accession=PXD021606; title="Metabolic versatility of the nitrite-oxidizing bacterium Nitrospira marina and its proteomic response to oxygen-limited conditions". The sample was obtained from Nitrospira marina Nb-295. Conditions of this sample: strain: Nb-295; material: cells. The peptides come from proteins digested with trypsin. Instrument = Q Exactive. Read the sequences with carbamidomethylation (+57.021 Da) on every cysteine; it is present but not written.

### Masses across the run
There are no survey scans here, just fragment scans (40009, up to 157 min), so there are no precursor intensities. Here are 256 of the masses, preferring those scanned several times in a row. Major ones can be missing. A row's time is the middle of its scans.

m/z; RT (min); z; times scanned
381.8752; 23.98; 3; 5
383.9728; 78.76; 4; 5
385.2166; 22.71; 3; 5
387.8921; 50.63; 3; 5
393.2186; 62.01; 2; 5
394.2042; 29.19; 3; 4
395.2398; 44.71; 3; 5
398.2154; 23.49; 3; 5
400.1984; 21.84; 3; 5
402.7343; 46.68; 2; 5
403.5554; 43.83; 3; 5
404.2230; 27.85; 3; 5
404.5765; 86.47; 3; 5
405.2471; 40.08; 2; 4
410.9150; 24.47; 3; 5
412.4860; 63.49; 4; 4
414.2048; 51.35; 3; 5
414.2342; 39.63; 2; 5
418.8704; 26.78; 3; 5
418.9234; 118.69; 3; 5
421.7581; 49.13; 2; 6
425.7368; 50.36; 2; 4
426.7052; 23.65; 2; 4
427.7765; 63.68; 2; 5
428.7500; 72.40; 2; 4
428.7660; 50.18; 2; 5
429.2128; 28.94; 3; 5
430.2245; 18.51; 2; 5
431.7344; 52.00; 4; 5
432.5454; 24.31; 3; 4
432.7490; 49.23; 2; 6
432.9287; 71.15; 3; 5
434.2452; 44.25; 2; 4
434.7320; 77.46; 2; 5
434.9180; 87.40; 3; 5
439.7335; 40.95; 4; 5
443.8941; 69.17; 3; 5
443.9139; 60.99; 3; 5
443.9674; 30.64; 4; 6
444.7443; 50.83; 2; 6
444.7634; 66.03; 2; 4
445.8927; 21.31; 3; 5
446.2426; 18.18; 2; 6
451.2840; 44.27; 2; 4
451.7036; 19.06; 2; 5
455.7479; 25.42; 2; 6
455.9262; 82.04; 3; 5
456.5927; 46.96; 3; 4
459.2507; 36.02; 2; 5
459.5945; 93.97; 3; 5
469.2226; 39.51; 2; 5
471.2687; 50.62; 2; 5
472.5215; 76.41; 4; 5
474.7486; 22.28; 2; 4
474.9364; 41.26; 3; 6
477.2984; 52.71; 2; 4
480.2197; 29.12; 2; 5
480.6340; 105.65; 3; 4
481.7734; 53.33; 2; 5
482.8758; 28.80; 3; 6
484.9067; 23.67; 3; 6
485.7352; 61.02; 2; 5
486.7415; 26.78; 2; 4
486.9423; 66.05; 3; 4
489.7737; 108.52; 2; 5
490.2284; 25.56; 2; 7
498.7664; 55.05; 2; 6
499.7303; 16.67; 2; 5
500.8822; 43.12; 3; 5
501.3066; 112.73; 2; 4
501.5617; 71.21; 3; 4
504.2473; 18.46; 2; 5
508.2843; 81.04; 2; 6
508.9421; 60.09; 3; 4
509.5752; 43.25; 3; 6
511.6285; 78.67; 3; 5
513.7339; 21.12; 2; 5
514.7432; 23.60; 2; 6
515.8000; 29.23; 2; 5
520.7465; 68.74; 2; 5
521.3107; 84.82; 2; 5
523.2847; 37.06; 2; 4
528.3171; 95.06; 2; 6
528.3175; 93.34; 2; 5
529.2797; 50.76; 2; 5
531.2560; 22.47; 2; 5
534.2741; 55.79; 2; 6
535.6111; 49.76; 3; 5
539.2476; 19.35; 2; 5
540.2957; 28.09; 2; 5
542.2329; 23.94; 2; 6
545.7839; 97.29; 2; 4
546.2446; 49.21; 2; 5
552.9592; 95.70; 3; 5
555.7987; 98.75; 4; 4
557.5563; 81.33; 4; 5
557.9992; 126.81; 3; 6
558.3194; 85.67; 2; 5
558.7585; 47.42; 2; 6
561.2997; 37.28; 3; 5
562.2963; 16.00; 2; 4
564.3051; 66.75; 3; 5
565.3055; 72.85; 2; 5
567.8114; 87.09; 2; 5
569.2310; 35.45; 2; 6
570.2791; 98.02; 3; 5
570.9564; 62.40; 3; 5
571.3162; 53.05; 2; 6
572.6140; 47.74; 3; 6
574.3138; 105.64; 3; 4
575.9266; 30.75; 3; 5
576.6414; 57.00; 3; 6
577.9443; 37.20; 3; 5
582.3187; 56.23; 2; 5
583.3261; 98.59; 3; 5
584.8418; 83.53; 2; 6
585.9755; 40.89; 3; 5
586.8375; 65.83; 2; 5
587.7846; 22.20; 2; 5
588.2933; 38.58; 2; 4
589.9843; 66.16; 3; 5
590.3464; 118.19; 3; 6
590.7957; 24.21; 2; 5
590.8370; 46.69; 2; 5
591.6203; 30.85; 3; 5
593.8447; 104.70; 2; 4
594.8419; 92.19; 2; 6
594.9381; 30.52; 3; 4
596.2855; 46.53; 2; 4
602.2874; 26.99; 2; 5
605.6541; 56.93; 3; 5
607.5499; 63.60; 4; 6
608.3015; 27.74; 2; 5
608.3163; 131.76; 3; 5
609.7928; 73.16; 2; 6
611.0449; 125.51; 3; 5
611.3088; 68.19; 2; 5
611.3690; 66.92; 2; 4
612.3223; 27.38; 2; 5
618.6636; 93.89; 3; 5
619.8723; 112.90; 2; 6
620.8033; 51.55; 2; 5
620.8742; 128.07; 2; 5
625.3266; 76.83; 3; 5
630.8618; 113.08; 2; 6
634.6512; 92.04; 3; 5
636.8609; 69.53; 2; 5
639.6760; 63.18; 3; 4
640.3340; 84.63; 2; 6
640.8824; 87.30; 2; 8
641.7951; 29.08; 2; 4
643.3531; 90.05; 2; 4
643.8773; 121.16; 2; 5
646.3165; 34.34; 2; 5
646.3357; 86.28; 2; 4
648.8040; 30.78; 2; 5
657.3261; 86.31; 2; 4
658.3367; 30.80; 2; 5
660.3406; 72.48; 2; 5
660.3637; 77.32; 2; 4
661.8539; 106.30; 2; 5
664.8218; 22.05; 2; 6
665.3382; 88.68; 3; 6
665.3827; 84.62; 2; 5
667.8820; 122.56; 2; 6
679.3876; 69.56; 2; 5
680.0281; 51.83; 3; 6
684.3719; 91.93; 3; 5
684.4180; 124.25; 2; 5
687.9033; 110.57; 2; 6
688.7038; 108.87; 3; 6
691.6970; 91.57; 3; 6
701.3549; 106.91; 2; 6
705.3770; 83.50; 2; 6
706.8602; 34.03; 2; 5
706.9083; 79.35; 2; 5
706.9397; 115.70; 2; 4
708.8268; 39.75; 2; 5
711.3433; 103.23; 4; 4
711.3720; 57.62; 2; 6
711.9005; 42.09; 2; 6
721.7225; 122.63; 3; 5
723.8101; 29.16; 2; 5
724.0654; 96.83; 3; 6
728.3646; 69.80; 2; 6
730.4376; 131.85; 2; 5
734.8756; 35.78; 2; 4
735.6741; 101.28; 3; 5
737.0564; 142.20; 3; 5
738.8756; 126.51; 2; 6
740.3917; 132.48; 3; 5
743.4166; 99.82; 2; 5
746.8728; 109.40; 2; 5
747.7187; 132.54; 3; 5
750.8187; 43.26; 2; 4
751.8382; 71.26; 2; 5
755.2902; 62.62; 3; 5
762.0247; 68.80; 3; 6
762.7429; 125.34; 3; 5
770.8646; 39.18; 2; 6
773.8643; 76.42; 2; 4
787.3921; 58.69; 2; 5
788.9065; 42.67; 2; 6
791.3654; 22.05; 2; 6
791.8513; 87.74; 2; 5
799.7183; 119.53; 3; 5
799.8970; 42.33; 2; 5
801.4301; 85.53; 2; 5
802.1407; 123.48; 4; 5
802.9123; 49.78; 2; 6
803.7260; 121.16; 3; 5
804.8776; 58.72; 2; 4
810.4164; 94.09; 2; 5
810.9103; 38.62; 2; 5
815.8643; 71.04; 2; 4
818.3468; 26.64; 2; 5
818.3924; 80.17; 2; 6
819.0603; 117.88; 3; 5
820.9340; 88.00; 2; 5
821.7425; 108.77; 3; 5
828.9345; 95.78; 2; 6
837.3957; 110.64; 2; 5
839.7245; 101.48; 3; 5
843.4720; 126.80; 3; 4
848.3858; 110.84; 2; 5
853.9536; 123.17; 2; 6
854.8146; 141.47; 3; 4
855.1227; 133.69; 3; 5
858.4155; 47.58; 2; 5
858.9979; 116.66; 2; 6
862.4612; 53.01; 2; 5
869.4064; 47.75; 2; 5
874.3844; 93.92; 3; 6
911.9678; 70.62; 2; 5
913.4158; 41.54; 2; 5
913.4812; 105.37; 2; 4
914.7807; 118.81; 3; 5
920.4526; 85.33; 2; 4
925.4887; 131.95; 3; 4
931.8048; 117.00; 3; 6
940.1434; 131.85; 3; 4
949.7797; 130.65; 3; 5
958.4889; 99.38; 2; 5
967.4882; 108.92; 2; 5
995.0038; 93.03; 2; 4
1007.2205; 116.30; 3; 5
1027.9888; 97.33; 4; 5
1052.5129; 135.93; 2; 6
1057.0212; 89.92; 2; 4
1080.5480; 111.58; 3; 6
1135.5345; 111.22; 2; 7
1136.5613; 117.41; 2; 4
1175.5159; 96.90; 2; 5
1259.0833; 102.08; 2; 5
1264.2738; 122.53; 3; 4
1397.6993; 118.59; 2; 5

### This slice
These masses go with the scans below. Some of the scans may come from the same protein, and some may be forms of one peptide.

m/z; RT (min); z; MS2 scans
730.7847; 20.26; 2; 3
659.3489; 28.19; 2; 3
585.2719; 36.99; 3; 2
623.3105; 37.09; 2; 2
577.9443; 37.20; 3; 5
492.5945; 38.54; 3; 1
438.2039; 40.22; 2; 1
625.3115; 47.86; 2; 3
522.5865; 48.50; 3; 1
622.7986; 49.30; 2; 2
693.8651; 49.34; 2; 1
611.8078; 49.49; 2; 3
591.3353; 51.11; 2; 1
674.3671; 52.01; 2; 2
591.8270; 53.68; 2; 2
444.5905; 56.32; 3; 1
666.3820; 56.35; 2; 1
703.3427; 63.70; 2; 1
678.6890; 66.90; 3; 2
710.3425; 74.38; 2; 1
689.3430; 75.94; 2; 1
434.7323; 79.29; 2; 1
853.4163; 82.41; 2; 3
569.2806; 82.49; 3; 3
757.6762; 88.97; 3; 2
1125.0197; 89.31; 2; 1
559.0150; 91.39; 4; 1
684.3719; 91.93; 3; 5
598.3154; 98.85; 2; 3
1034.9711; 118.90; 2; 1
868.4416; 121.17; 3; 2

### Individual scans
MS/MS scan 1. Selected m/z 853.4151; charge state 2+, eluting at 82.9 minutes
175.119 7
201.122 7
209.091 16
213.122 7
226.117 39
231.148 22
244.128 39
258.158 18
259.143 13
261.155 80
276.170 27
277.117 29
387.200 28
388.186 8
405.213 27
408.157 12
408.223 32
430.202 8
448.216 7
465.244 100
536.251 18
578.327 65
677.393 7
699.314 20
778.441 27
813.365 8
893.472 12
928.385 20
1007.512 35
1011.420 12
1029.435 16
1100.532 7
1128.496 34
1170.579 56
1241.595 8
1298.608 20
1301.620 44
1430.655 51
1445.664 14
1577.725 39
Best hit: KFEMYNDTVLGFNK (prob. 0.99)
Protein: Nitrite oxidoreductase beta subunit (nxrB, U6BKS5, Nitrospira marina)
Assigned peaks: 201.122 [TV internal], 244.128 [y2-NH3], 258.158 [b2-H2O], 259.143 [b2-NH3], 261.155 [y2], 276.170 [b2], 277.117 [FE internal], 387.200 [b3-H2O], 388.186 [b3-NH3], 405.213 [b3], 408.157 [FEM internal], 408.223 [y3], 448.216 [y4-NH3], 465.244 [y4], 536.251 [b4], 578.327 [y5], 677.393 [y6], 699.314 [b5], 778.441 [y7], 813.365 [b6], 893.472 [y8], 928.385 [b7], 1007.512 [y9], 1011.420 [b8-H2O], 1029.435 [b8], 1128.496 [b9], 1170.579 [y10], 1241.595 [b10], 1298.608 [b11], 1301.620 [y11], 1430.655 [y12], 1445.664 [b12], 1577.725 [y13]

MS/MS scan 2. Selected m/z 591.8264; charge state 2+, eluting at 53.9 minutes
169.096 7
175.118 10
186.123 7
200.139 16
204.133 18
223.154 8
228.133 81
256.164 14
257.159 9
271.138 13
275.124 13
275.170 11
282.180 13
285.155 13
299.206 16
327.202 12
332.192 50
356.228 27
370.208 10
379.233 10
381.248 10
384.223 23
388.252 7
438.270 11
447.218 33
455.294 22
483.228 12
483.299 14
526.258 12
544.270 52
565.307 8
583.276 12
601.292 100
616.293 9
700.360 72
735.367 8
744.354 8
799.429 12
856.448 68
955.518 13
Best hit: GGIVGVVGPN[Deamidated]GAGK (prob. 0.99)
Protein: Energy-dependent translational throttle protein EttA (ettA, A0ABM8QRQ6, Nitrospira defluvii)
Assigned peaks: 186.123 [y2-H2O], 200.139 [a3], 204.133 [y2], 228.133 [b3], 256.164 [VGV internal], 257.159 [y3-H2O], 275.170 [y3], 299.206 [a4], 327.202 [b4], 332.192 [y4], 356.228 [a5], 384.223 [b5], 447.218 [y5], 544.270 [y6], 601.292 [y7], 700.360 [y8], 799.429 [y9], 856.448 [y10], 955.518 [y11]

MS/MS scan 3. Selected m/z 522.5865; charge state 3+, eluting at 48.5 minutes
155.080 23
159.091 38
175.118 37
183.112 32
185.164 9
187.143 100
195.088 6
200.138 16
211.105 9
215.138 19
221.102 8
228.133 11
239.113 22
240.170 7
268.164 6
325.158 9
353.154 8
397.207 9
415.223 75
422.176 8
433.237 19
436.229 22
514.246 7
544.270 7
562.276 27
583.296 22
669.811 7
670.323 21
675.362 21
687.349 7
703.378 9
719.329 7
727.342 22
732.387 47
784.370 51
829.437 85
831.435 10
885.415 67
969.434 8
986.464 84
Best hit: INGGTHTTGSGFNFR (prob. 0.98)
Protein: Plastocyanin-like domain-containing protein (NITMOv2_3987, A0A0K2GHG1, Nitrospira moscoviensis)
Assigned peaks: 175.118 [y1], 200.138 [a2], 211.105 [b2-NH3], 228.133 [b2], 353.154 [GGTH internal], 436.229 [y3], 583.296 [y4], 669.811 [y13++], 727.342 [y6], 784.370 [y7], 885.415 [y8], 969.434 [y9-NH3], 986.464 [y9]

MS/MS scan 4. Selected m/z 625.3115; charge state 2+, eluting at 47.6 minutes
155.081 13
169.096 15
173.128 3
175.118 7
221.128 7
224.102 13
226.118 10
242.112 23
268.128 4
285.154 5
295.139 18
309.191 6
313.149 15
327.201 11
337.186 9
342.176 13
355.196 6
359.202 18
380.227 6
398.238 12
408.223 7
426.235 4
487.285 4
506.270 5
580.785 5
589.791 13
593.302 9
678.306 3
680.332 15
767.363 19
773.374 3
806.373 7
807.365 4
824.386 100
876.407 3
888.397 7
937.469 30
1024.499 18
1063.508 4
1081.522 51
Best hit: APGSIGSSSFPSR (prob. 0.99)
Protein: Large ribosomal subunit protein uL3 (rplC, A0A0K2G9U3, Nitrospira moscoviensis)
Assigned peaks: 155.081 [PG internal], 169.096 [b2], 175.118 [y1], 224.102 [PGS-H2O internal], 226.118 [b3], 242.112 [PGS internal], 285.154 [a4], 295.139 [b4-H2O], 313.149 [b4], 342.176 [y3-NH3], 355.196 [PGSI internal], 359.202 [y3], 398.238 [a5], 408.223 [b5-H2O], 426.235 [b5], 506.270 [y4], 580.785 [y12-H2O++], 589.791 [y12++], 593.302 [y5], 680.332 [y6], 767.363 [y7], 806.373 [y8-H2O], 807.365 [y8-NH3], 824.386 [y8], 937.469 [y9], 1024.499 [y10], 1063.508 [y11-H2O], 1081.522 [y11]

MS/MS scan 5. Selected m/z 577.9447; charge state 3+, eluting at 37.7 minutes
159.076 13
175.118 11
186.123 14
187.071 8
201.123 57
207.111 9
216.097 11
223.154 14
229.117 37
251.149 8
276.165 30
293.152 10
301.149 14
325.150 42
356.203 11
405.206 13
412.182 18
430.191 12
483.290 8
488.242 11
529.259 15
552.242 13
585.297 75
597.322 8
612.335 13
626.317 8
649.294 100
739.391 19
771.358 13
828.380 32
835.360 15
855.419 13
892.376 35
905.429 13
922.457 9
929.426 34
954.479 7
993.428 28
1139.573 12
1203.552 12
Best hit: VEGKDPLTGGEPM[Oxidation]ETR (prob. 0.99)
Protein: Nitrite oxidoreductase beta subunit (nxrB, U6BKS5, Nitrospira marina)
Assigned peaks: 159.076 [TG internal], 175.118 [y1], 186.123 [GK internal], 187.071 [EG internal], 201.123 [a2], 216.097 [TGG internal], 229.117 [b2], 276.165 [y2], 293.152 [y5-CH4SO++], 301.149 [GKD internal], 325.150 [y5++], 405.206 [y3], 430.191 [EGKD internal], 488.242 [y4-CH4SO], 529.259 [b5], 552.242 [y4], 585.297 [y5-CH4SO], 626.317 [b6], 649.294 [y5], 739.391 [b7], 771.358 [y7-CH4SO], 828.380 [y8-CH4SO], 835.360 [y7], 892.376 [y8], 929.426 [y9-CH4SO], 954.479 [b10], 993.428 [y9], 1203.552 [y11]

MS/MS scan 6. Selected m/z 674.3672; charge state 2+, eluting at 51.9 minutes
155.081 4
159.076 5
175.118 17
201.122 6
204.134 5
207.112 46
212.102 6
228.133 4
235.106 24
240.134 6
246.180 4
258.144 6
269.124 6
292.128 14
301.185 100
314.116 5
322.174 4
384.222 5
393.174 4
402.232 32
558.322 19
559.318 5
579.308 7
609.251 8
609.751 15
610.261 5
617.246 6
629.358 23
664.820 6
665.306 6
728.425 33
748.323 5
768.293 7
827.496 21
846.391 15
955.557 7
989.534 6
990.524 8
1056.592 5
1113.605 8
Best hit: AYGTQVVAGVTPGK (prob. 0.99)
Protein: Succinate--CoA ligase [ADP-forming] subunit alpha (sucD, A0ABM8QH28, Nitrospira defluvii)
Assigned peaks: 155.081 [PG internal], 159.076 [GT internal], 201.122 [VT internal], 204.134 [y2], 207.112 [a2], 228.133 [QV internal], 235.106 [b2], 240.134 [GVT-H2O internal], 258.144 [GVT internal], 292.128 [b3], 301.185 [y3], 384.222 [y4-H2O], 393.174 [b4], 402.232 [y4], 558.322 [y6], 629.358 [y7], 728.425 [y8], 827.496 [y9], 955.557 [y10], 1056.592 [y11]

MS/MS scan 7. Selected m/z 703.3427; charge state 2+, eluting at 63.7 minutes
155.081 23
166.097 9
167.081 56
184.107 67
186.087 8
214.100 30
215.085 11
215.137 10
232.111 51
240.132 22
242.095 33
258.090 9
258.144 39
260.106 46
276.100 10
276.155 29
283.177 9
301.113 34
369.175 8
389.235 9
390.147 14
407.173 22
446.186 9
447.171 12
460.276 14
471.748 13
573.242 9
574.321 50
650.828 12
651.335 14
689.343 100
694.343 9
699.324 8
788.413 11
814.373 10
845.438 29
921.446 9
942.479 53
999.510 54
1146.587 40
Best hit: QMFGPGVDNAIEK (prob. 0.99)
Protein: Nitrite oxidoreductase beta subunit (nxrB, U6BKS5, Nitrospira marina)
Assigned peaks: 155.081 [GP internal], 186.087 [NA internal], 232.111 [a2], 242.095 [b2-H2O], 258.144 [y2-H2O], 260.106 [b2], 276.155 [y2], 301.113 [DNA internal], 369.175 [PGVD internal], 389.235 [y3], 390.147 [b3-NH3], 407.173 [b3], 446.186 [b4-H2O], 447.171 [b4-NH3], 460.276 [y4], 471.748 [y9++], 574.321 [y5], 689.343 [y6], 694.343 [precursor-H2O++], 699.324 [b7-H2O], 788.413 [y7], 845.438 [y8], 942.479 [y9], 999.510 [y10], 1146.587 [y11]

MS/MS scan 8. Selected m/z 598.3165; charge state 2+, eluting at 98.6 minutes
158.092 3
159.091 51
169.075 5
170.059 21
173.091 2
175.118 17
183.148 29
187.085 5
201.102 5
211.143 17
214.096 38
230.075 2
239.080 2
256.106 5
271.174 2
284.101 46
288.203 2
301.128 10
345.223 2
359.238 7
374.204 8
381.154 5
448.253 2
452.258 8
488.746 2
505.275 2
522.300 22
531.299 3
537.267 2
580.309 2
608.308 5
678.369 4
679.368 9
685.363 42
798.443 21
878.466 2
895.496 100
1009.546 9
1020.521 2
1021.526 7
Best hit: WNPLYYAIR (prob. 0.99)
Protein: a variant or close relative of Nitrite oxidoreductase beta subunit (nxrB, U6BKS5, Nitrospira marina)
Assigned peaks: 158.092 [y1-NH3], 159.091 [Imm-W], 175.118 [y1], 183.148 [PL-CO internal], 211.143 [PL internal], 271.174 [y2-NH3], 284.101 [b2-NH3], 288.203 [y2], 301.128 [b2], 359.238 [y3], 374.204 [PLY internal], 381.154 [b3-NH3], 448.253 [y7++], 505.275 [y8++], 522.300 [y4], 537.267 [PLYY internal], 608.308 [PLYYA internal], 685.363 [y5], 798.443 [y6], 878.466 [y7-NH3], 895.496 [y7], 1009.546 [y8]

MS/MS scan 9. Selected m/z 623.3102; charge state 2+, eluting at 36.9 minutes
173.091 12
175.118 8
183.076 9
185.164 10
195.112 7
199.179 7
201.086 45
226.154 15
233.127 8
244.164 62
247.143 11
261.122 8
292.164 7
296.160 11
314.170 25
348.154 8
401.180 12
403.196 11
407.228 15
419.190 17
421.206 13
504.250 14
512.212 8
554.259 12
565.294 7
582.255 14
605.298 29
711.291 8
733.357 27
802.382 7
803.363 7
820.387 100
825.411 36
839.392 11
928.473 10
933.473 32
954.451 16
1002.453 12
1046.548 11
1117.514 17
Best hit: KYEPYSAYPK (prob. 0.99)
Protein: NADH-quinone oxidoreductase subunit D (nuoD, D8P9V6, Nitrospira defluvii)
Assigned peaks: 226.154 [y2-H2O], 244.164 [y2], 292.164 [b2], 348.154 [PYS internal], 403.196 [b3-H2O], 407.228 [y3], 419.190 [PYSA internal], 421.206 [b3], 565.294 [y5], 582.255 [PYSAY internal], 825.411 [y7], 839.392 [b7], 954.451 [y8], 1002.453 [b8], 1117.514 [y9]

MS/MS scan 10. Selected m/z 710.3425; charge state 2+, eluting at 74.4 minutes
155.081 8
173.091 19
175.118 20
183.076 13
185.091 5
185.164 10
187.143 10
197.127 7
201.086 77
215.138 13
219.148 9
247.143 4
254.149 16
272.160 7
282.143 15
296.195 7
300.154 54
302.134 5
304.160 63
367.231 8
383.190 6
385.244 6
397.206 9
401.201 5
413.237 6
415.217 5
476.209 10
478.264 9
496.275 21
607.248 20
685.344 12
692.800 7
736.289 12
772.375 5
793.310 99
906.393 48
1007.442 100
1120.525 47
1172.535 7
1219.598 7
Best hit: EAVITLGEMGDER (prob. 0.99)
Protein: HEAT repeat domain-containing protein (NITMOv2_1179, A0A0K2G9J4, Nitrospira moscoviensis)
Assigned peaks: 173.091 [a2], 175.118 [y1], 183.076 [b2-H2O], 187.143 [IT-CO internal], 197.127 [IT-H2O internal], 201.086 [b2], 215.138 [IT internal], 272.160 [a3], 282.143 [b3-H2O], 300.154 [b3], 304.160 [y2], 385.244 [a4], 401.201 [TLGE internal], 413.237 [b4], 476.209 [y4], 496.275 [b5-H2O], 607.248 [y5], 736.289 [y6], 793.310 [y7], 906.393 [y8], 1007.442 [y9], 1120.525 [y10], 1219.598 [y11]

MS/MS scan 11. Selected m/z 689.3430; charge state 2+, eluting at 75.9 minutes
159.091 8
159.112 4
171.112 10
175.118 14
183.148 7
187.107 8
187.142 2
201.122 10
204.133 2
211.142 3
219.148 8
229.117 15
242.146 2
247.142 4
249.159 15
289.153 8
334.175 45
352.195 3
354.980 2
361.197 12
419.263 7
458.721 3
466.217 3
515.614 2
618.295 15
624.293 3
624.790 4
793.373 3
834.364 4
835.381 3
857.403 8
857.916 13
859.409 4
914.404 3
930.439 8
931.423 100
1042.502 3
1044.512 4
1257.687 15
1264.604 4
Best hit: IGYIPTDQEWR (prob. 0.99)
Protein: Nitrite oxidoreductase beta subunit (nxrB, U6BKS5, Nitrospira marina)
Assigned peaks: 159.091 [Imm-W], 171.112 [b2], 175.118 [y1], 183.148 [IP-CO internal], 211.142 [IP internal], 334.175 [b3], 361.197 [y2], 466.217 [y7++], 618.295 [y4], 624.293 [y10-NH3++], 624.790 [y10-NH3++ 13C], 834.364 [y6], 914.404 [y7-NH3], 931.423 [y7], 1044.512 [y8], 1264.604 [y10]

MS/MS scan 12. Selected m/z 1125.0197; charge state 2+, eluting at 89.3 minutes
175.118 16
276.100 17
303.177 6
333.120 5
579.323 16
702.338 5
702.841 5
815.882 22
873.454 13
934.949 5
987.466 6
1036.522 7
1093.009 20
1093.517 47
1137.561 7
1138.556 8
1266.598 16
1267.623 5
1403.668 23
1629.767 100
Best hit: M[Oxidation]QGSSLPEHETYFFYLQR (prob. 0.99)
Protein: Nitrite oxidoreductase beta subunit (nxrB, U6BKS5, Nitrospira marina)
Assigned peaks: 175.118 [y1], 276.100 [b2], 303.177 [y2], 333.120 [b3], 579.323 [y4], 702.338 [y10++], 702.841 [y10++ 13C], 873.454 [y6], 987.466 [y16++], 1036.522 [y7], 1137.561 [y8], 1138.556 [y8 13C], 1266.598 [y9], 1403.668 [y10], 1629.767 [y12]

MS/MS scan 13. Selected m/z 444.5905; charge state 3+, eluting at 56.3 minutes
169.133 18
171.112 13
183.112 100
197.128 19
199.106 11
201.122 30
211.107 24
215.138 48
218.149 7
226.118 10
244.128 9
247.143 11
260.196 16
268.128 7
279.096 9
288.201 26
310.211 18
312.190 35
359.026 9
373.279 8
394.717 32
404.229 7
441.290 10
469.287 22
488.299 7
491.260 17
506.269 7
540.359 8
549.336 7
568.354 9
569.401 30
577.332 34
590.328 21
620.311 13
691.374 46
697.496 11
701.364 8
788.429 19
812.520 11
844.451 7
Best hit: EVGAYDKPVLLK (prob. 0.99)
Protein: Phospho-2-dehydro-3-deoxyheptonate aldolase (aroF, A0ABM8QLP9, Nitrospira defluvii)
Assigned peaks: 201.122 [a2], 211.107 [b2-H2O], 260.196 [y2], 268.128 [b3-H2O], 373.279 [y3], 488.299 [y8++], 569.401 [y5], 697.496 [y6], 812.520 [y7]

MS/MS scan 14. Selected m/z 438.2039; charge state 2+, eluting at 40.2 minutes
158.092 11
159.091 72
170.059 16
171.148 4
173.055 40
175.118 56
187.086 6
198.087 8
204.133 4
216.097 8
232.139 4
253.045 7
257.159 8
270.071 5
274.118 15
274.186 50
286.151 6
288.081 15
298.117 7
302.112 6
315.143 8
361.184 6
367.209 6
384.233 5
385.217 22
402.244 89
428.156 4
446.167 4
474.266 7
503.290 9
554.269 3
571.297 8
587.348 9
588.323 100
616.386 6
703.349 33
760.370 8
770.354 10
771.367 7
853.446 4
Best hit: DGDWQVR (prob. 0.99)
Protein: HEAT repeat domain-containing protein (NITMOv2_1179, A0A0K2G9J4, Nitrospira moscoviensis)
Assigned peaks: 158.092 [y1-NH3], 159.091 [Imm-W], 173.055 [b2], 175.118 [y1], 257.159 [y2-NH3], 270.071 [b3-H2O], 274.118 [DW-CO internal], 274.186 [y2], 286.151 [y4-NH3++], 288.081 [b3], 302.112 [DW internal], 315.143 [WQ internal], 384.233 [y3-H2O], 385.217 [y3-NH3], 402.244 [y3], 571.297 [y4-NH3], 588.323 [y4], 703.349 [y5], 760.370 [y6]

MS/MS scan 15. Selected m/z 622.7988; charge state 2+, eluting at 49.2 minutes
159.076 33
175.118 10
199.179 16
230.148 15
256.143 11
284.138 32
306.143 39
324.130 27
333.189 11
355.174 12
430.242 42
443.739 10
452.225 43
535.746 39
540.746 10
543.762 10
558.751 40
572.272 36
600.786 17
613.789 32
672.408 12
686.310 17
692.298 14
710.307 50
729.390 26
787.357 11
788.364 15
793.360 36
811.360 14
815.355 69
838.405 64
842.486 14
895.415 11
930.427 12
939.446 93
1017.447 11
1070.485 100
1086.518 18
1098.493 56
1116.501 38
Best hit: TGFTKEEPWK plus a sodium ion in place of a proton (+21.982 Da), site not determined (prob. 0.90)
Protein: Nitrite oxidoreductase beta subunit (nxrB, U6BKS5, Nitrospira marina)
Assigned peaks: 159.076 [b2], 230.148 [TK internal], 256.143 [PW-CO internal], 284.138 [PW internal], 306.143 [b3], 333.189 [y2], 430.242 [y3], 540.746 [b9-H2O++], 543.762 [y8++], 572.272 [y9++], 613.789 [precursor-H2O++], 686.310 [b6], 692.298 [y5-H2O], 710.307 [y5], 787.357 [a7], 815.355 [b7], 838.405 [y6], 939.446 [y7], 1070.485 [a9], 1086.518 [y8], 1098.493 [b9]

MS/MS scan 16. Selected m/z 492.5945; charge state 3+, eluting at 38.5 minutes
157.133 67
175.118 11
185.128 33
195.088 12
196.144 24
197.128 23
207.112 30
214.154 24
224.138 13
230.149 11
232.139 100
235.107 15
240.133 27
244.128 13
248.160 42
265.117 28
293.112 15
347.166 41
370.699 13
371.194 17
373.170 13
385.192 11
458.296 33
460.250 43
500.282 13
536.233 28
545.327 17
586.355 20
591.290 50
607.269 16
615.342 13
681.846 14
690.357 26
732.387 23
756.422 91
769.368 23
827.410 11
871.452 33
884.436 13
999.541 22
Best hit: LAYEKDPNSPLTK (prob. 0.70); alternatively LAYEKDPNSPITK (prob. 0.25)
The sequence fits with Ile and with Leu.
Protein: Radical SAM superfamily protein, putative Coenzyme PQQ synthesis protein E (NIDE0561, D8PAS6, Nitrospira defluvii)
Assigned peaks, taking the likeliest candidate: 157.133 [a2], 185.128 [b2], 230.149 [y2-H2O], 248.160 [y2], 373.170 [EKD internal], 458.296 [y4], 536.233 [YEKD internal], 545.327 [y5], 681.846 [y12++], 756.422 [y7], 871.452 [y8], 999.541 [y9]

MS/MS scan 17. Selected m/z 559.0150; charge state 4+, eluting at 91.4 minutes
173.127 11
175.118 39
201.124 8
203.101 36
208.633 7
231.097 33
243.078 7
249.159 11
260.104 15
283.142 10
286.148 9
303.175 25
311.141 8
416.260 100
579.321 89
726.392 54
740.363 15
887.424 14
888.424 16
Against scan 12, this peptide measures about 15.99 Da lighter. Recurring here: scan 12's y1, y2 and y4. Moved by the same mass: that scan's b2 to 260.104.
Best hit: MQGSSLPEHETYFFYLQR (prob. 0.90)
Protein: Nitrite oxidoreductase beta subunit (nxrB, U6BKS5, Nitrospira marina)
Assigned peaks: 173.127 [SL-CO internal], 175.118 [y1], 201.124 [SL internal], 203.101 [ET-CO internal], 208.633 [y3++], 231.097 [ET internal], 243.078 [b2-NH3], 260.104 [b2], 286.148 [y2-NH3], 303.175 [y2], 416.260 [y3], 579.321 [y4], 726.392 [y5]

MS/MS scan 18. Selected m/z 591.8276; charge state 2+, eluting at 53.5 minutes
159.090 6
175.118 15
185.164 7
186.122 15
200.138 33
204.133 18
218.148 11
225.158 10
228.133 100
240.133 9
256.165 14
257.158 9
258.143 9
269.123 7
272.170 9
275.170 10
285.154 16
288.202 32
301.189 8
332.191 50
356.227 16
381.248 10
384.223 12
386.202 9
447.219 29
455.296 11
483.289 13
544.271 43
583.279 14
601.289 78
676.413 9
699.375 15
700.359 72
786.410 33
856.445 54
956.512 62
Same precursor as scan 2 and at about the same time. Recurring here: scan 2's y2, y3, y4, y5, y6, y7, y8 and y10.
Best hit: GGIVGVVGPN[Deamidated]GAGK (prob. 0.99)
Protein: Energy-dependent translational throttle protein EttA (ettA, A0ABM8QRQ6, Nitrospira defluvii)
Assigned peaks: 186.122 [y2-H2O], 200.138 [a3], 204.133 [y2], 228.133 [b3], 256.165 [VGV internal], 257.158 [y3-H2O], 258.143 [y3-NH3], 275.170 [y3], 332.191 [y4], 356.227 [a5], 384.223 [b5], 447.219 [y5], 455.296 [a6], 483.289 [b6], 544.271 [y6], 601.289 [y7], 700.359 [y8], 856.445 [y10]

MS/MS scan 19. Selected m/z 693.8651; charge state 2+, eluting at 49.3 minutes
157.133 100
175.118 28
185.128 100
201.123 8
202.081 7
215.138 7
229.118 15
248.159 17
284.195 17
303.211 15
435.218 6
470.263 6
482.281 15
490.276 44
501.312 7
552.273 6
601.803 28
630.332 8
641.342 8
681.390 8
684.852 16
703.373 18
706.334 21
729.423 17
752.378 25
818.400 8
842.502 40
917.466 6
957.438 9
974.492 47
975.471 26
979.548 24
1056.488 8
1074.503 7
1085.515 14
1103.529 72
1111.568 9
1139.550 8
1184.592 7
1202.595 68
Best hit: AIVEGVDKTGFTK with a sodium ion in place of a proton (+21.982 Da) (unlocalised) (prob. 0.90)
Protein: Nitrite oxidoreductase beta subunit (nxrB, U6BKS5, Nitrospira marina)
Assigned peaks: 157.133 [a2], 185.128 [b2], 201.123 [VE-CO internal], 229.118 [VE internal], 248.159 [y2], 284.195 [b3], 435.218 [y4-NH3], 470.263 [b5], 552.273 [y10++], 601.803 [y11++], 681.390 [y6], 684.852 [precursor-H2O++], 706.334 [b7], 818.400 [y7], 917.466 [y8], 974.492 [y9], 975.471 [b10-NH3], 1085.515 [y10-H2O], 1103.529 [y10], 1184.592 [y11-H2O], 1202.595 [y11]

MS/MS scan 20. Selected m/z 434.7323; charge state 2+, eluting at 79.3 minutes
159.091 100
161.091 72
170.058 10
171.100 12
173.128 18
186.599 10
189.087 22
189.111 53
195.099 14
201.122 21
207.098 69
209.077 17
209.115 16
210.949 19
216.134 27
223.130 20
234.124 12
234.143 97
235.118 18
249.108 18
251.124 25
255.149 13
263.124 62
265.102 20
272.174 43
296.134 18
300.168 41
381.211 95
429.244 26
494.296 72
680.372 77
Best hit: STWLFSK (prob. 0.95)
Protein: Nitrite oxidoreductase beta subunit (nxrB, U6BKS5, Nitrospira marina)
Assigned peaks: 159.091 [Imm-W], 161.091 [a2], 189.087 [b2], 216.134 [y2-H2O], 234.143 [y2], 272.174 [WL-CO internal], 300.168 [WL internal], 381.211 [y3], 494.296 [y4], 680.372 [y5]

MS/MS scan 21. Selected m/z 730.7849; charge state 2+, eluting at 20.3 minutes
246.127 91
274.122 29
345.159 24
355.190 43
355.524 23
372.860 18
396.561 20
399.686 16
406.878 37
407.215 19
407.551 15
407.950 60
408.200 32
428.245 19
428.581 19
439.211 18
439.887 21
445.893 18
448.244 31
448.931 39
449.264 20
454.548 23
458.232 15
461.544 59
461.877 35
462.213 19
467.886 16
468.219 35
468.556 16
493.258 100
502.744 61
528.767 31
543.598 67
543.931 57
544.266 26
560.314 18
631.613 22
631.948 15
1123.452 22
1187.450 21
Best hit: CLACQTCSM[Oxidation]ADK (prob. 0.60); alternatively anything else (prob. 0.40)
Protein: Nitrite oxidoreductase beta subunit (nxrB, U6BKS5, Nitrospira marina), if the peptide is right
Assigned peaks: 246.127 [a2], 274.122 [b2], 345.159 [b3], 1123.452 [y10-CH4SO], 1187.450 [y10]

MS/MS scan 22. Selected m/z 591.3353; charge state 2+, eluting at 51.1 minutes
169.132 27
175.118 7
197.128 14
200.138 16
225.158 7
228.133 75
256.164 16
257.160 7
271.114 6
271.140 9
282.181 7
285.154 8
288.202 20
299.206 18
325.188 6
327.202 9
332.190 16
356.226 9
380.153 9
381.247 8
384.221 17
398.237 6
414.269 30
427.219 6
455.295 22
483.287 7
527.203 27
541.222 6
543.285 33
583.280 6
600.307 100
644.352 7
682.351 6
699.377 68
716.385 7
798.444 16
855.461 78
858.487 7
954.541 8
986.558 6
Against scan 2, this peptide measures about 0.98 Da lighter. Shared peaks include scan 2's b3, b4, b5 and y4. Shifted by that mass: scan 2's y6 to 543.285, y7 to 600.307, y8 to 699.377, y9 to 798.444, y10 to 855.461.
Best hit: GGIVGVVGPNGAGK (prob. 0.99)
Protein: Energy-dependent translational throttle protein EttA (ettA, A0ABM8QRQ6, Nitrospira defluvii)
Assigned peaks: 200.138 [a3], 228.133 [b3], 256.164 [VGV internal], 257.160 [y3-H2O], 299.206 [a4], 327.202 [b4], 332.190 [y4], 356.226 [a5], 384.221 [b5], 455.295 [a6], 483.287 [b6], 543.285 [y6], 583.280 [y7-NH3], 600.307 [y7], 682.351 [y8-NH3], 699.377 [y8], 798.444 [y9], 855.461 [y10], 954.541 [y11]

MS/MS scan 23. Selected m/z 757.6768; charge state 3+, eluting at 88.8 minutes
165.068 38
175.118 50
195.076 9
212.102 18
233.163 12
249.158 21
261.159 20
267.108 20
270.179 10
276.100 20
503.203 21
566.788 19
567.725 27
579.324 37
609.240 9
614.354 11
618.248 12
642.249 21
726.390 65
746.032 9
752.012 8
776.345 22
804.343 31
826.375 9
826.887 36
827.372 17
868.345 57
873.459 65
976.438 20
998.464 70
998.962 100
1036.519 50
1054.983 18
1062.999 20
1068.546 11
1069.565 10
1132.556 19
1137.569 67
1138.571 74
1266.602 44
Against scan 12, this peptide measures about 21.98 Da heavier. The peaks in common include that scan's b2, y1, y4, y6, y7, y8 and y9. Moved by the same mass, divided by the ion's charge: that scan's y16++ to 998.464.
Best hit: M[Oxidation]QGSSLPEHETYFFYLQR and a sodium ion in place of a proton (+21.982 Da), position not fixed by the fragments (prob. 0.90)
Protein: Nitrite oxidoreductase beta subunit (nxrB, U6BKS5, Nitrospira marina)
Assigned peaks: 175.118 [y1], 212.102 [b2-CH4SO], 267.108 [HE internal], 276.100 [b2], 503.203 [b9++], 567.725 [b10++], 579.324 [y4], 609.240 [b11-H2O++], 618.248 [b11++], 726.390 [y5], 804.343 [b8-CH4SO], 826.375 [y12++], 868.345 [b8], 873.459 [y6], 998.464 [y16++], 998.962 [y16++ 13C], 1036.519 [y7], 1137.569 [y8], 1138.571 [y8 13C], 1266.602 [y9]

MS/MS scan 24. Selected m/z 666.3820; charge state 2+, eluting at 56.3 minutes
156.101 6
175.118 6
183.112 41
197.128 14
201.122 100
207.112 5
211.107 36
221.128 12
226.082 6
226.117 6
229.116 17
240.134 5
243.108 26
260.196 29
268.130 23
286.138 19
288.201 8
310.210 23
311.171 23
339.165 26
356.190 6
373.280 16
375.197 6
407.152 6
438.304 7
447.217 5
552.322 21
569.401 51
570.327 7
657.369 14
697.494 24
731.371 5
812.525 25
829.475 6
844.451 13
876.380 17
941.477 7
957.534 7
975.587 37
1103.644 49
The same neutral mass as scan 13, at another charge and at about the same time. Recurring here: that scan's y2, y3, y5, y6 and y7.
Best hit: EVGAYDKPVLLK (prob. 0.99)
Protein: Phospho-2-dehydro-3-deoxyheptonate aldolase (aroF, A0ABM8QLP9, Nitrospira defluvii)
Assigned peaks: 197.128 [PV internal], 201.122 [a2], 211.107 [b2-H2O], 229.116 [b2], 260.196 [y2], 268.130 [b3-H2O], 286.138 [b3], 310.210 [PVL internal], 339.165 [b4-H2O], 373.280 [y3], 407.152 [GAYD internal], 438.304 [KPVL internal], 552.322 [y10++], 569.401 [y5], 657.369 [precursor-H2O++], 697.494 [y6], 812.525 [y7], 941.477 [b9-H2O], 975.587 [y8], 1103.644 [y10]

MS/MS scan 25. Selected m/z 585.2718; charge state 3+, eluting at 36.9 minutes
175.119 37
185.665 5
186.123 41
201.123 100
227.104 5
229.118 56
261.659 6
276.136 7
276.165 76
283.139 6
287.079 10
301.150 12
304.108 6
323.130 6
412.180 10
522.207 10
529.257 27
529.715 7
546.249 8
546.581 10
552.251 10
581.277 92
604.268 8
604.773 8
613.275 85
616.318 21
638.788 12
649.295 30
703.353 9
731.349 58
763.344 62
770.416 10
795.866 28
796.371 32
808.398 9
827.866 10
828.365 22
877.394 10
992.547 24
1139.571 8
Best hit: VEGKDPLTGGEPM[Oxidation]ETR with a sodium ion in place of a proton (+21.982 Da) (unlocalised) (prob. 0.35); alternatively anything else (prob. 0.65)
Protein: Nitrite oxidoreductase beta subunit (nxrB, U6BKS5, Nitrospira marina), if the peptide is right
Assigned peaks: 175.119 [y1], 186.123 [GK internal], 201.123 [a2], 229.118 [b2], 276.165 [y2], 301.150 [GKD internal], 529.257 [b5], 552.251 [y15+++], 581.277 [y11-CH4SO++], 604.268 [y11-H2O++], 604.773 [y11-H2O++ 13C], 613.275 [y11++], 649.295 [y5], 731.349 [y14-CH4SO++], 763.344 [y14++], 795.866 [y15-CH4SO++], 796.371 [y15-CH4SO++ 13C], 827.866 [y15++], 877.394 [precursor++]

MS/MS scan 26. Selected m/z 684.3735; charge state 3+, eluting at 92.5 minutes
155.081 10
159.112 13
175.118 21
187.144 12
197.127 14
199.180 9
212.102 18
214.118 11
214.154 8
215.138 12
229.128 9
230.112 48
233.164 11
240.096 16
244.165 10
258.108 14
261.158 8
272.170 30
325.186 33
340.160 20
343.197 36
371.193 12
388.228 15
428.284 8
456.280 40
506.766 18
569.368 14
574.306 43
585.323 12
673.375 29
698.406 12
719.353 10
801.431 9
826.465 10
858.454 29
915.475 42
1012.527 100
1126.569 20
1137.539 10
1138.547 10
Best hit: ITQLIEQVNPGGQVWNVR (prob. 0.99)
Protein: Nitrite oxidoreductase beta subunit (nxrB, U6BKS5, Nitrospira marina)
Assigned peaks: 155.081 [PG internal], 175.118 [y1], 187.144 [a2], 197.127 [b2-H2O], 212.102 [NP internal], 214.118 [VN internal], 215.138 [b2], 230.112 [TQ internal], 240.096 [EQ-H2O internal], 258.108 [EQ internal], 325.186 [b3-H2O], 340.160 [PGGQ internal], 343.197 [b3], 371.193 [IEQ internal], 388.228 [y3], 428.284 [a4], 456.280 [b4], 506.766 [y9++], 569.368 [b5], 574.306 [y4], 673.375 [y5], 698.406 [b6], 801.431 [y6], 826.465 [b7], 858.454 [y7], 915.475 [y8], 1012.527 [y9], 1126.569 [y10]

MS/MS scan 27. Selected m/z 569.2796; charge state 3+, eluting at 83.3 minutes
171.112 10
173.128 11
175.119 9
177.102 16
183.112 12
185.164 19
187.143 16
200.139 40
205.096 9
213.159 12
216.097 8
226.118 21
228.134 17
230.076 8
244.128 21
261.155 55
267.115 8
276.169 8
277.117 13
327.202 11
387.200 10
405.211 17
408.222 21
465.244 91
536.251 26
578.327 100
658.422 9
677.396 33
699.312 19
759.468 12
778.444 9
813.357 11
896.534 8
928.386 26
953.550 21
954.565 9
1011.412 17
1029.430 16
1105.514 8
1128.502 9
The same neutral mass as scan 1, at another charge and at about the same time. Shared peaks include that scan's b8, b9, y2, y3, y4, y5, y6 and y7.
Best hit: KFEMYNDTVLGFNK (prob. 0.99)
Protein: Nitrite oxidoreductase beta subunit (nxrB, U6BKS5, Nitrospira marina)
Assigned peaks: 171.112 [LG internal], 177.102 [GF-CO internal], 185.164 [VL-CO internal], 205.096 [GF internal], 213.159 [VL internal], 230.076 [ND internal], 244.128 [y2-NH3], 261.155 [y2], 276.169 [b2], 277.117 [FE internal], 387.200 [b3-H2O], 405.211 [b3], 408.222 [y3], 465.244 [y4], 536.251 [b4], 578.327 [y5], 677.396 [y6], 699.312 [b5], 778.444 [y7], 813.357 [b6], 928.386 [b7], 1011.412 [b8-H2O], 1029.430 [b8], 1128.502 [b9]

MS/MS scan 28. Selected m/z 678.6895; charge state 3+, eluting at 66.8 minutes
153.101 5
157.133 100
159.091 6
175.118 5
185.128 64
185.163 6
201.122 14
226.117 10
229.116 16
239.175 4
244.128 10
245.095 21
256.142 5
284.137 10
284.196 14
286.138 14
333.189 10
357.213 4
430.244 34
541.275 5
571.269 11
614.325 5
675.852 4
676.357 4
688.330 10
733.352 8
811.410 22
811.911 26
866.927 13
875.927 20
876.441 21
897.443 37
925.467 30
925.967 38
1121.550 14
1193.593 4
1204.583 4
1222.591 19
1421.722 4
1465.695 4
Compared with scan 19, this peptide measures about 647.33 Da heavier. The peaks in common include that scan's b2 and b3. Moved by the same mass, divided by the ion's charge: that scan's y10++ to 875.927 (y15++ here), y11++ to 925.467 (y16++ here).
Best hit: AIVEGVDKTGFTKEEPWK (prob. 0.99)
Protein: Nitrite oxidoreductase beta subunit (nxrB, U6BKS5, Nitrospira marina)
Assigned peaks: 157.133 [a2], 159.091 [Imm-W], 185.128 [b2], 201.122 [VE-CO internal], 229.116 [VE internal], 244.128 [DK internal], 256.142 [PW-CO internal], 284.137 [PW internal], 284.196 [b3], 286.138 [VEG internal], 333.189 [y2], 430.244 [y3], 541.275 [y4-H2O], 675.852 [y11++], 676.357 [y11++ 13C], 688.330 [y5], 811.410 [y14++], 811.911 [y14++ 13C], 866.927 [y15-H2O++], 875.927 [y15++], 925.467 [y16++], 925.967 [y16++ 13C], 1121.550 [y9], 1204.583 [y10-H2O], 1222.591 [y10]

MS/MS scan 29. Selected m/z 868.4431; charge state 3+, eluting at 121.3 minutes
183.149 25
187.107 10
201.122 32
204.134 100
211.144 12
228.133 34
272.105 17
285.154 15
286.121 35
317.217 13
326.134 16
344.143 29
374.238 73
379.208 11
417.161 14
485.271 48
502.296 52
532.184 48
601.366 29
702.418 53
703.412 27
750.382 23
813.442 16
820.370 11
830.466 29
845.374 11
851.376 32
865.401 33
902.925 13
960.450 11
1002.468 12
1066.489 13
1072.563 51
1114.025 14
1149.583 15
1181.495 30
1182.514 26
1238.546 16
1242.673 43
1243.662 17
Best hit: unidentified

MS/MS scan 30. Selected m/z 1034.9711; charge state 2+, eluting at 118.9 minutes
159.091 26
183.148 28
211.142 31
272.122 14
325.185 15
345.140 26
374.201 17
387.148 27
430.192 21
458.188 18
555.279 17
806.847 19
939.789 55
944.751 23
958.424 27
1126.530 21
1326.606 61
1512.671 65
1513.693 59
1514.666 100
Best hit: VGDDGLWAEDRWNPLYY (prob. 0.90)
Protein: a variant or close relative of Nitrite oxidoreductase beta subunit (nxrB, U6BKS5, Nitrospira marina)
Assigned peaks: 159.091 [Imm-W], 183.148 [PL-CO internal], 211.142 [PL internal], 272.122 [b3], 325.185 [NPL internal], 345.140 [y2], 387.148 [b4], 555.279 [y4], 1126.530 [y8], 1326.606 [y10], 1512.671 [y11], 1514.666 [b13]

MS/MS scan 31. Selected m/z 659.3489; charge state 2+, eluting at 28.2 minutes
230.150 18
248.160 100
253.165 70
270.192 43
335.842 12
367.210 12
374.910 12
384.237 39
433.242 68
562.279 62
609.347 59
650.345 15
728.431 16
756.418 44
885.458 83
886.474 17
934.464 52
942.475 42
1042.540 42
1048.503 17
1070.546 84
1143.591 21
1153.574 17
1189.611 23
Best hit: VR[Methyl]NPQFEGQTK (prob. 0.90)
Protein: DNA gyrase subunit B (gyrB, A0A0K2G792, Nitrospira moscoviensis)
Assigned peaks: 230.150 [y2-H2O], 248.160 [y2], 253.165 [b2-NH3], 270.192 [b2], 367.210 [b3-NH3], 384.237 [b3], 433.242 [y4], 562.279 [y5], 609.347 [b5], 650.345 [precursor-H2O++], 756.418 [b6], 885.458 [b7], 934.464 [y8], 942.475 [b8], 1042.540 [a9], 1048.503 [y9], 1070.546 [b9], 1153.574 [b10-H2O]

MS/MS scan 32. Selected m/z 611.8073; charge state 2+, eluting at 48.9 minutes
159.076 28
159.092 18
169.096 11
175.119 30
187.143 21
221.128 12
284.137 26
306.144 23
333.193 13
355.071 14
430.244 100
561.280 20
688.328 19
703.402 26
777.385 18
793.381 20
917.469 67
Against scan 15, this peptide measures about 21.98 Da lighter. The peaks in common include that scan's b2, b3, y2 and y3. Moved by the same mass, divided by the ion's charge: that scan's y5 to 688.328, y7 to 917.469, y9++ to 561.280.
Best hit: TGFTKEEPWK (prob. 0.99)
Protein: Nitrite oxidoreductase beta subunit (nxrB, U6BKS5, Nitrospira marina)
Assigned peaks: 159.076 [b2], 159.092 [Imm-W], 284.137 [PW internal], 306.144 [b3], 333.193 [y2], 430.244 [y3], 561.280 [y9++], 688.328 [y5], 917.469 [y7]

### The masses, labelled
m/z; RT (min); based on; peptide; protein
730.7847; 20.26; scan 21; CLACQTCSM[Oxidation]ADK (uncertain); nxrB, if the peptide is right
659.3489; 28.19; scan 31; VR[Methyl]NPQFEGQTK; gyrB
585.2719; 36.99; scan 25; VEGKDPLTGGEPM[Oxidation]ETR with a sodium ion in place of a proton (+21.982 Da); the site is not settled (only a guess); nxrB, if the peptide is right
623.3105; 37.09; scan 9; KYEPYSAYPK; nuoD
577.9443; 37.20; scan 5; VEGKDPLTGGEPM[Oxidation]ETR; nxrB
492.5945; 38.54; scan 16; LAYEKDPNSPLTK (I or L uncertain); Radical SAM superfamily protein, putative Coenzyme PQQ synthesis protein E (D8PAS6)
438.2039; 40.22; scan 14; DGDWQVR; HEAT repeat domain-containing protein (A0A0K2G9J4)
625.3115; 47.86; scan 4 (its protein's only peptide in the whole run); APGSIGSSSFPSR; rplC (rests on one peptide)
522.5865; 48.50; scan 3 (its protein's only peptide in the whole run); INGGTHTTGSGFNFR; Plastocyanin-like domain-containing protein (A0A0K2GHG1) (rests on one peptide)
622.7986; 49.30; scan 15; TGFTKEEPWK with a sodium ion in place of a proton (+21.982 Da); the site is not settled; nxrB
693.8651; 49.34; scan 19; AIVEGVDKTGFTK, carrying a sodium ion in place of a proton (+21.982 Da) at an undetermined site; nxrB
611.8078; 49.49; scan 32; TGFTKEEPWK; nxrB
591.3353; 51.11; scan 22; GGIVGVVGPNGAGK; ettA
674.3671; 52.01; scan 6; AYGTQVVAGVTPGK; sucD
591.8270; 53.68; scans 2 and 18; GGIVGVVGPN[Deamidated]GAGK; ettA
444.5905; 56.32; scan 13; EVGAYDKPVLLK; aroF
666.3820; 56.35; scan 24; EVGAYDKPVLLK; aroF
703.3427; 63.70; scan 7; QMFGPGVDNAIEK; nxrB
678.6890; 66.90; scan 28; AIVEGVDKTGFTKEEPWK; nxrB
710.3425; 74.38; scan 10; EAVITLGEMGDER; HEAT repeat domain-containing protein (A0A0K2G9J4)
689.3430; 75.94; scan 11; IGYIPTDQEWR; nxrB
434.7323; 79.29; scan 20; STWLFSK; nxrB
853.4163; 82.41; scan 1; KFEMYNDTVLGFNK; nxrB
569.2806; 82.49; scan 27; KFEMYNDTVLGFNK; nxrB
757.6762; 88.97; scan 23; M[Oxidation]QGSSLPEHETYFFYLQR and a sodium ion in place of a proton (+21.982 Da), position not fixed by the fragments; nxrB
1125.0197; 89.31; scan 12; M[Oxidation]QGSSLPEHETYFFYLQR; nxrB
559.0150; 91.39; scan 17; MQGSSLPEHETYFFYLQR; nxrB
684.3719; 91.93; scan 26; ITQLIEQVNPGGQVWNVR; nxrB
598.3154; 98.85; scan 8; WNPLYYAIR; a variant or close relative of nxrB
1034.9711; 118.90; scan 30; VGDDGLWAEDRWNPLYY; a variant or close relative of nxrB
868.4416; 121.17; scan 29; unlabelled; -

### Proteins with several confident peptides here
- Scans 1, 5, 7, 8, 11, 12, 15, 17, 19, 20, 23, 26, 27, 28, 30 and 32: 12 peptides of Nitrite oxidoreductase beta subunit (nxrB, U6BKS5, Nitrospira marina) or of its close relatives. Scans 21 and 25 may belong here too.
- Scans 10 and 14: 2 peptides of HEAT repeat domain-containing protein (NITMOv2_1179, A0A0K2G9J4, Nitrospira moscoviensis). These scans cover residues 74-86 and 97-103 of its 274 residues.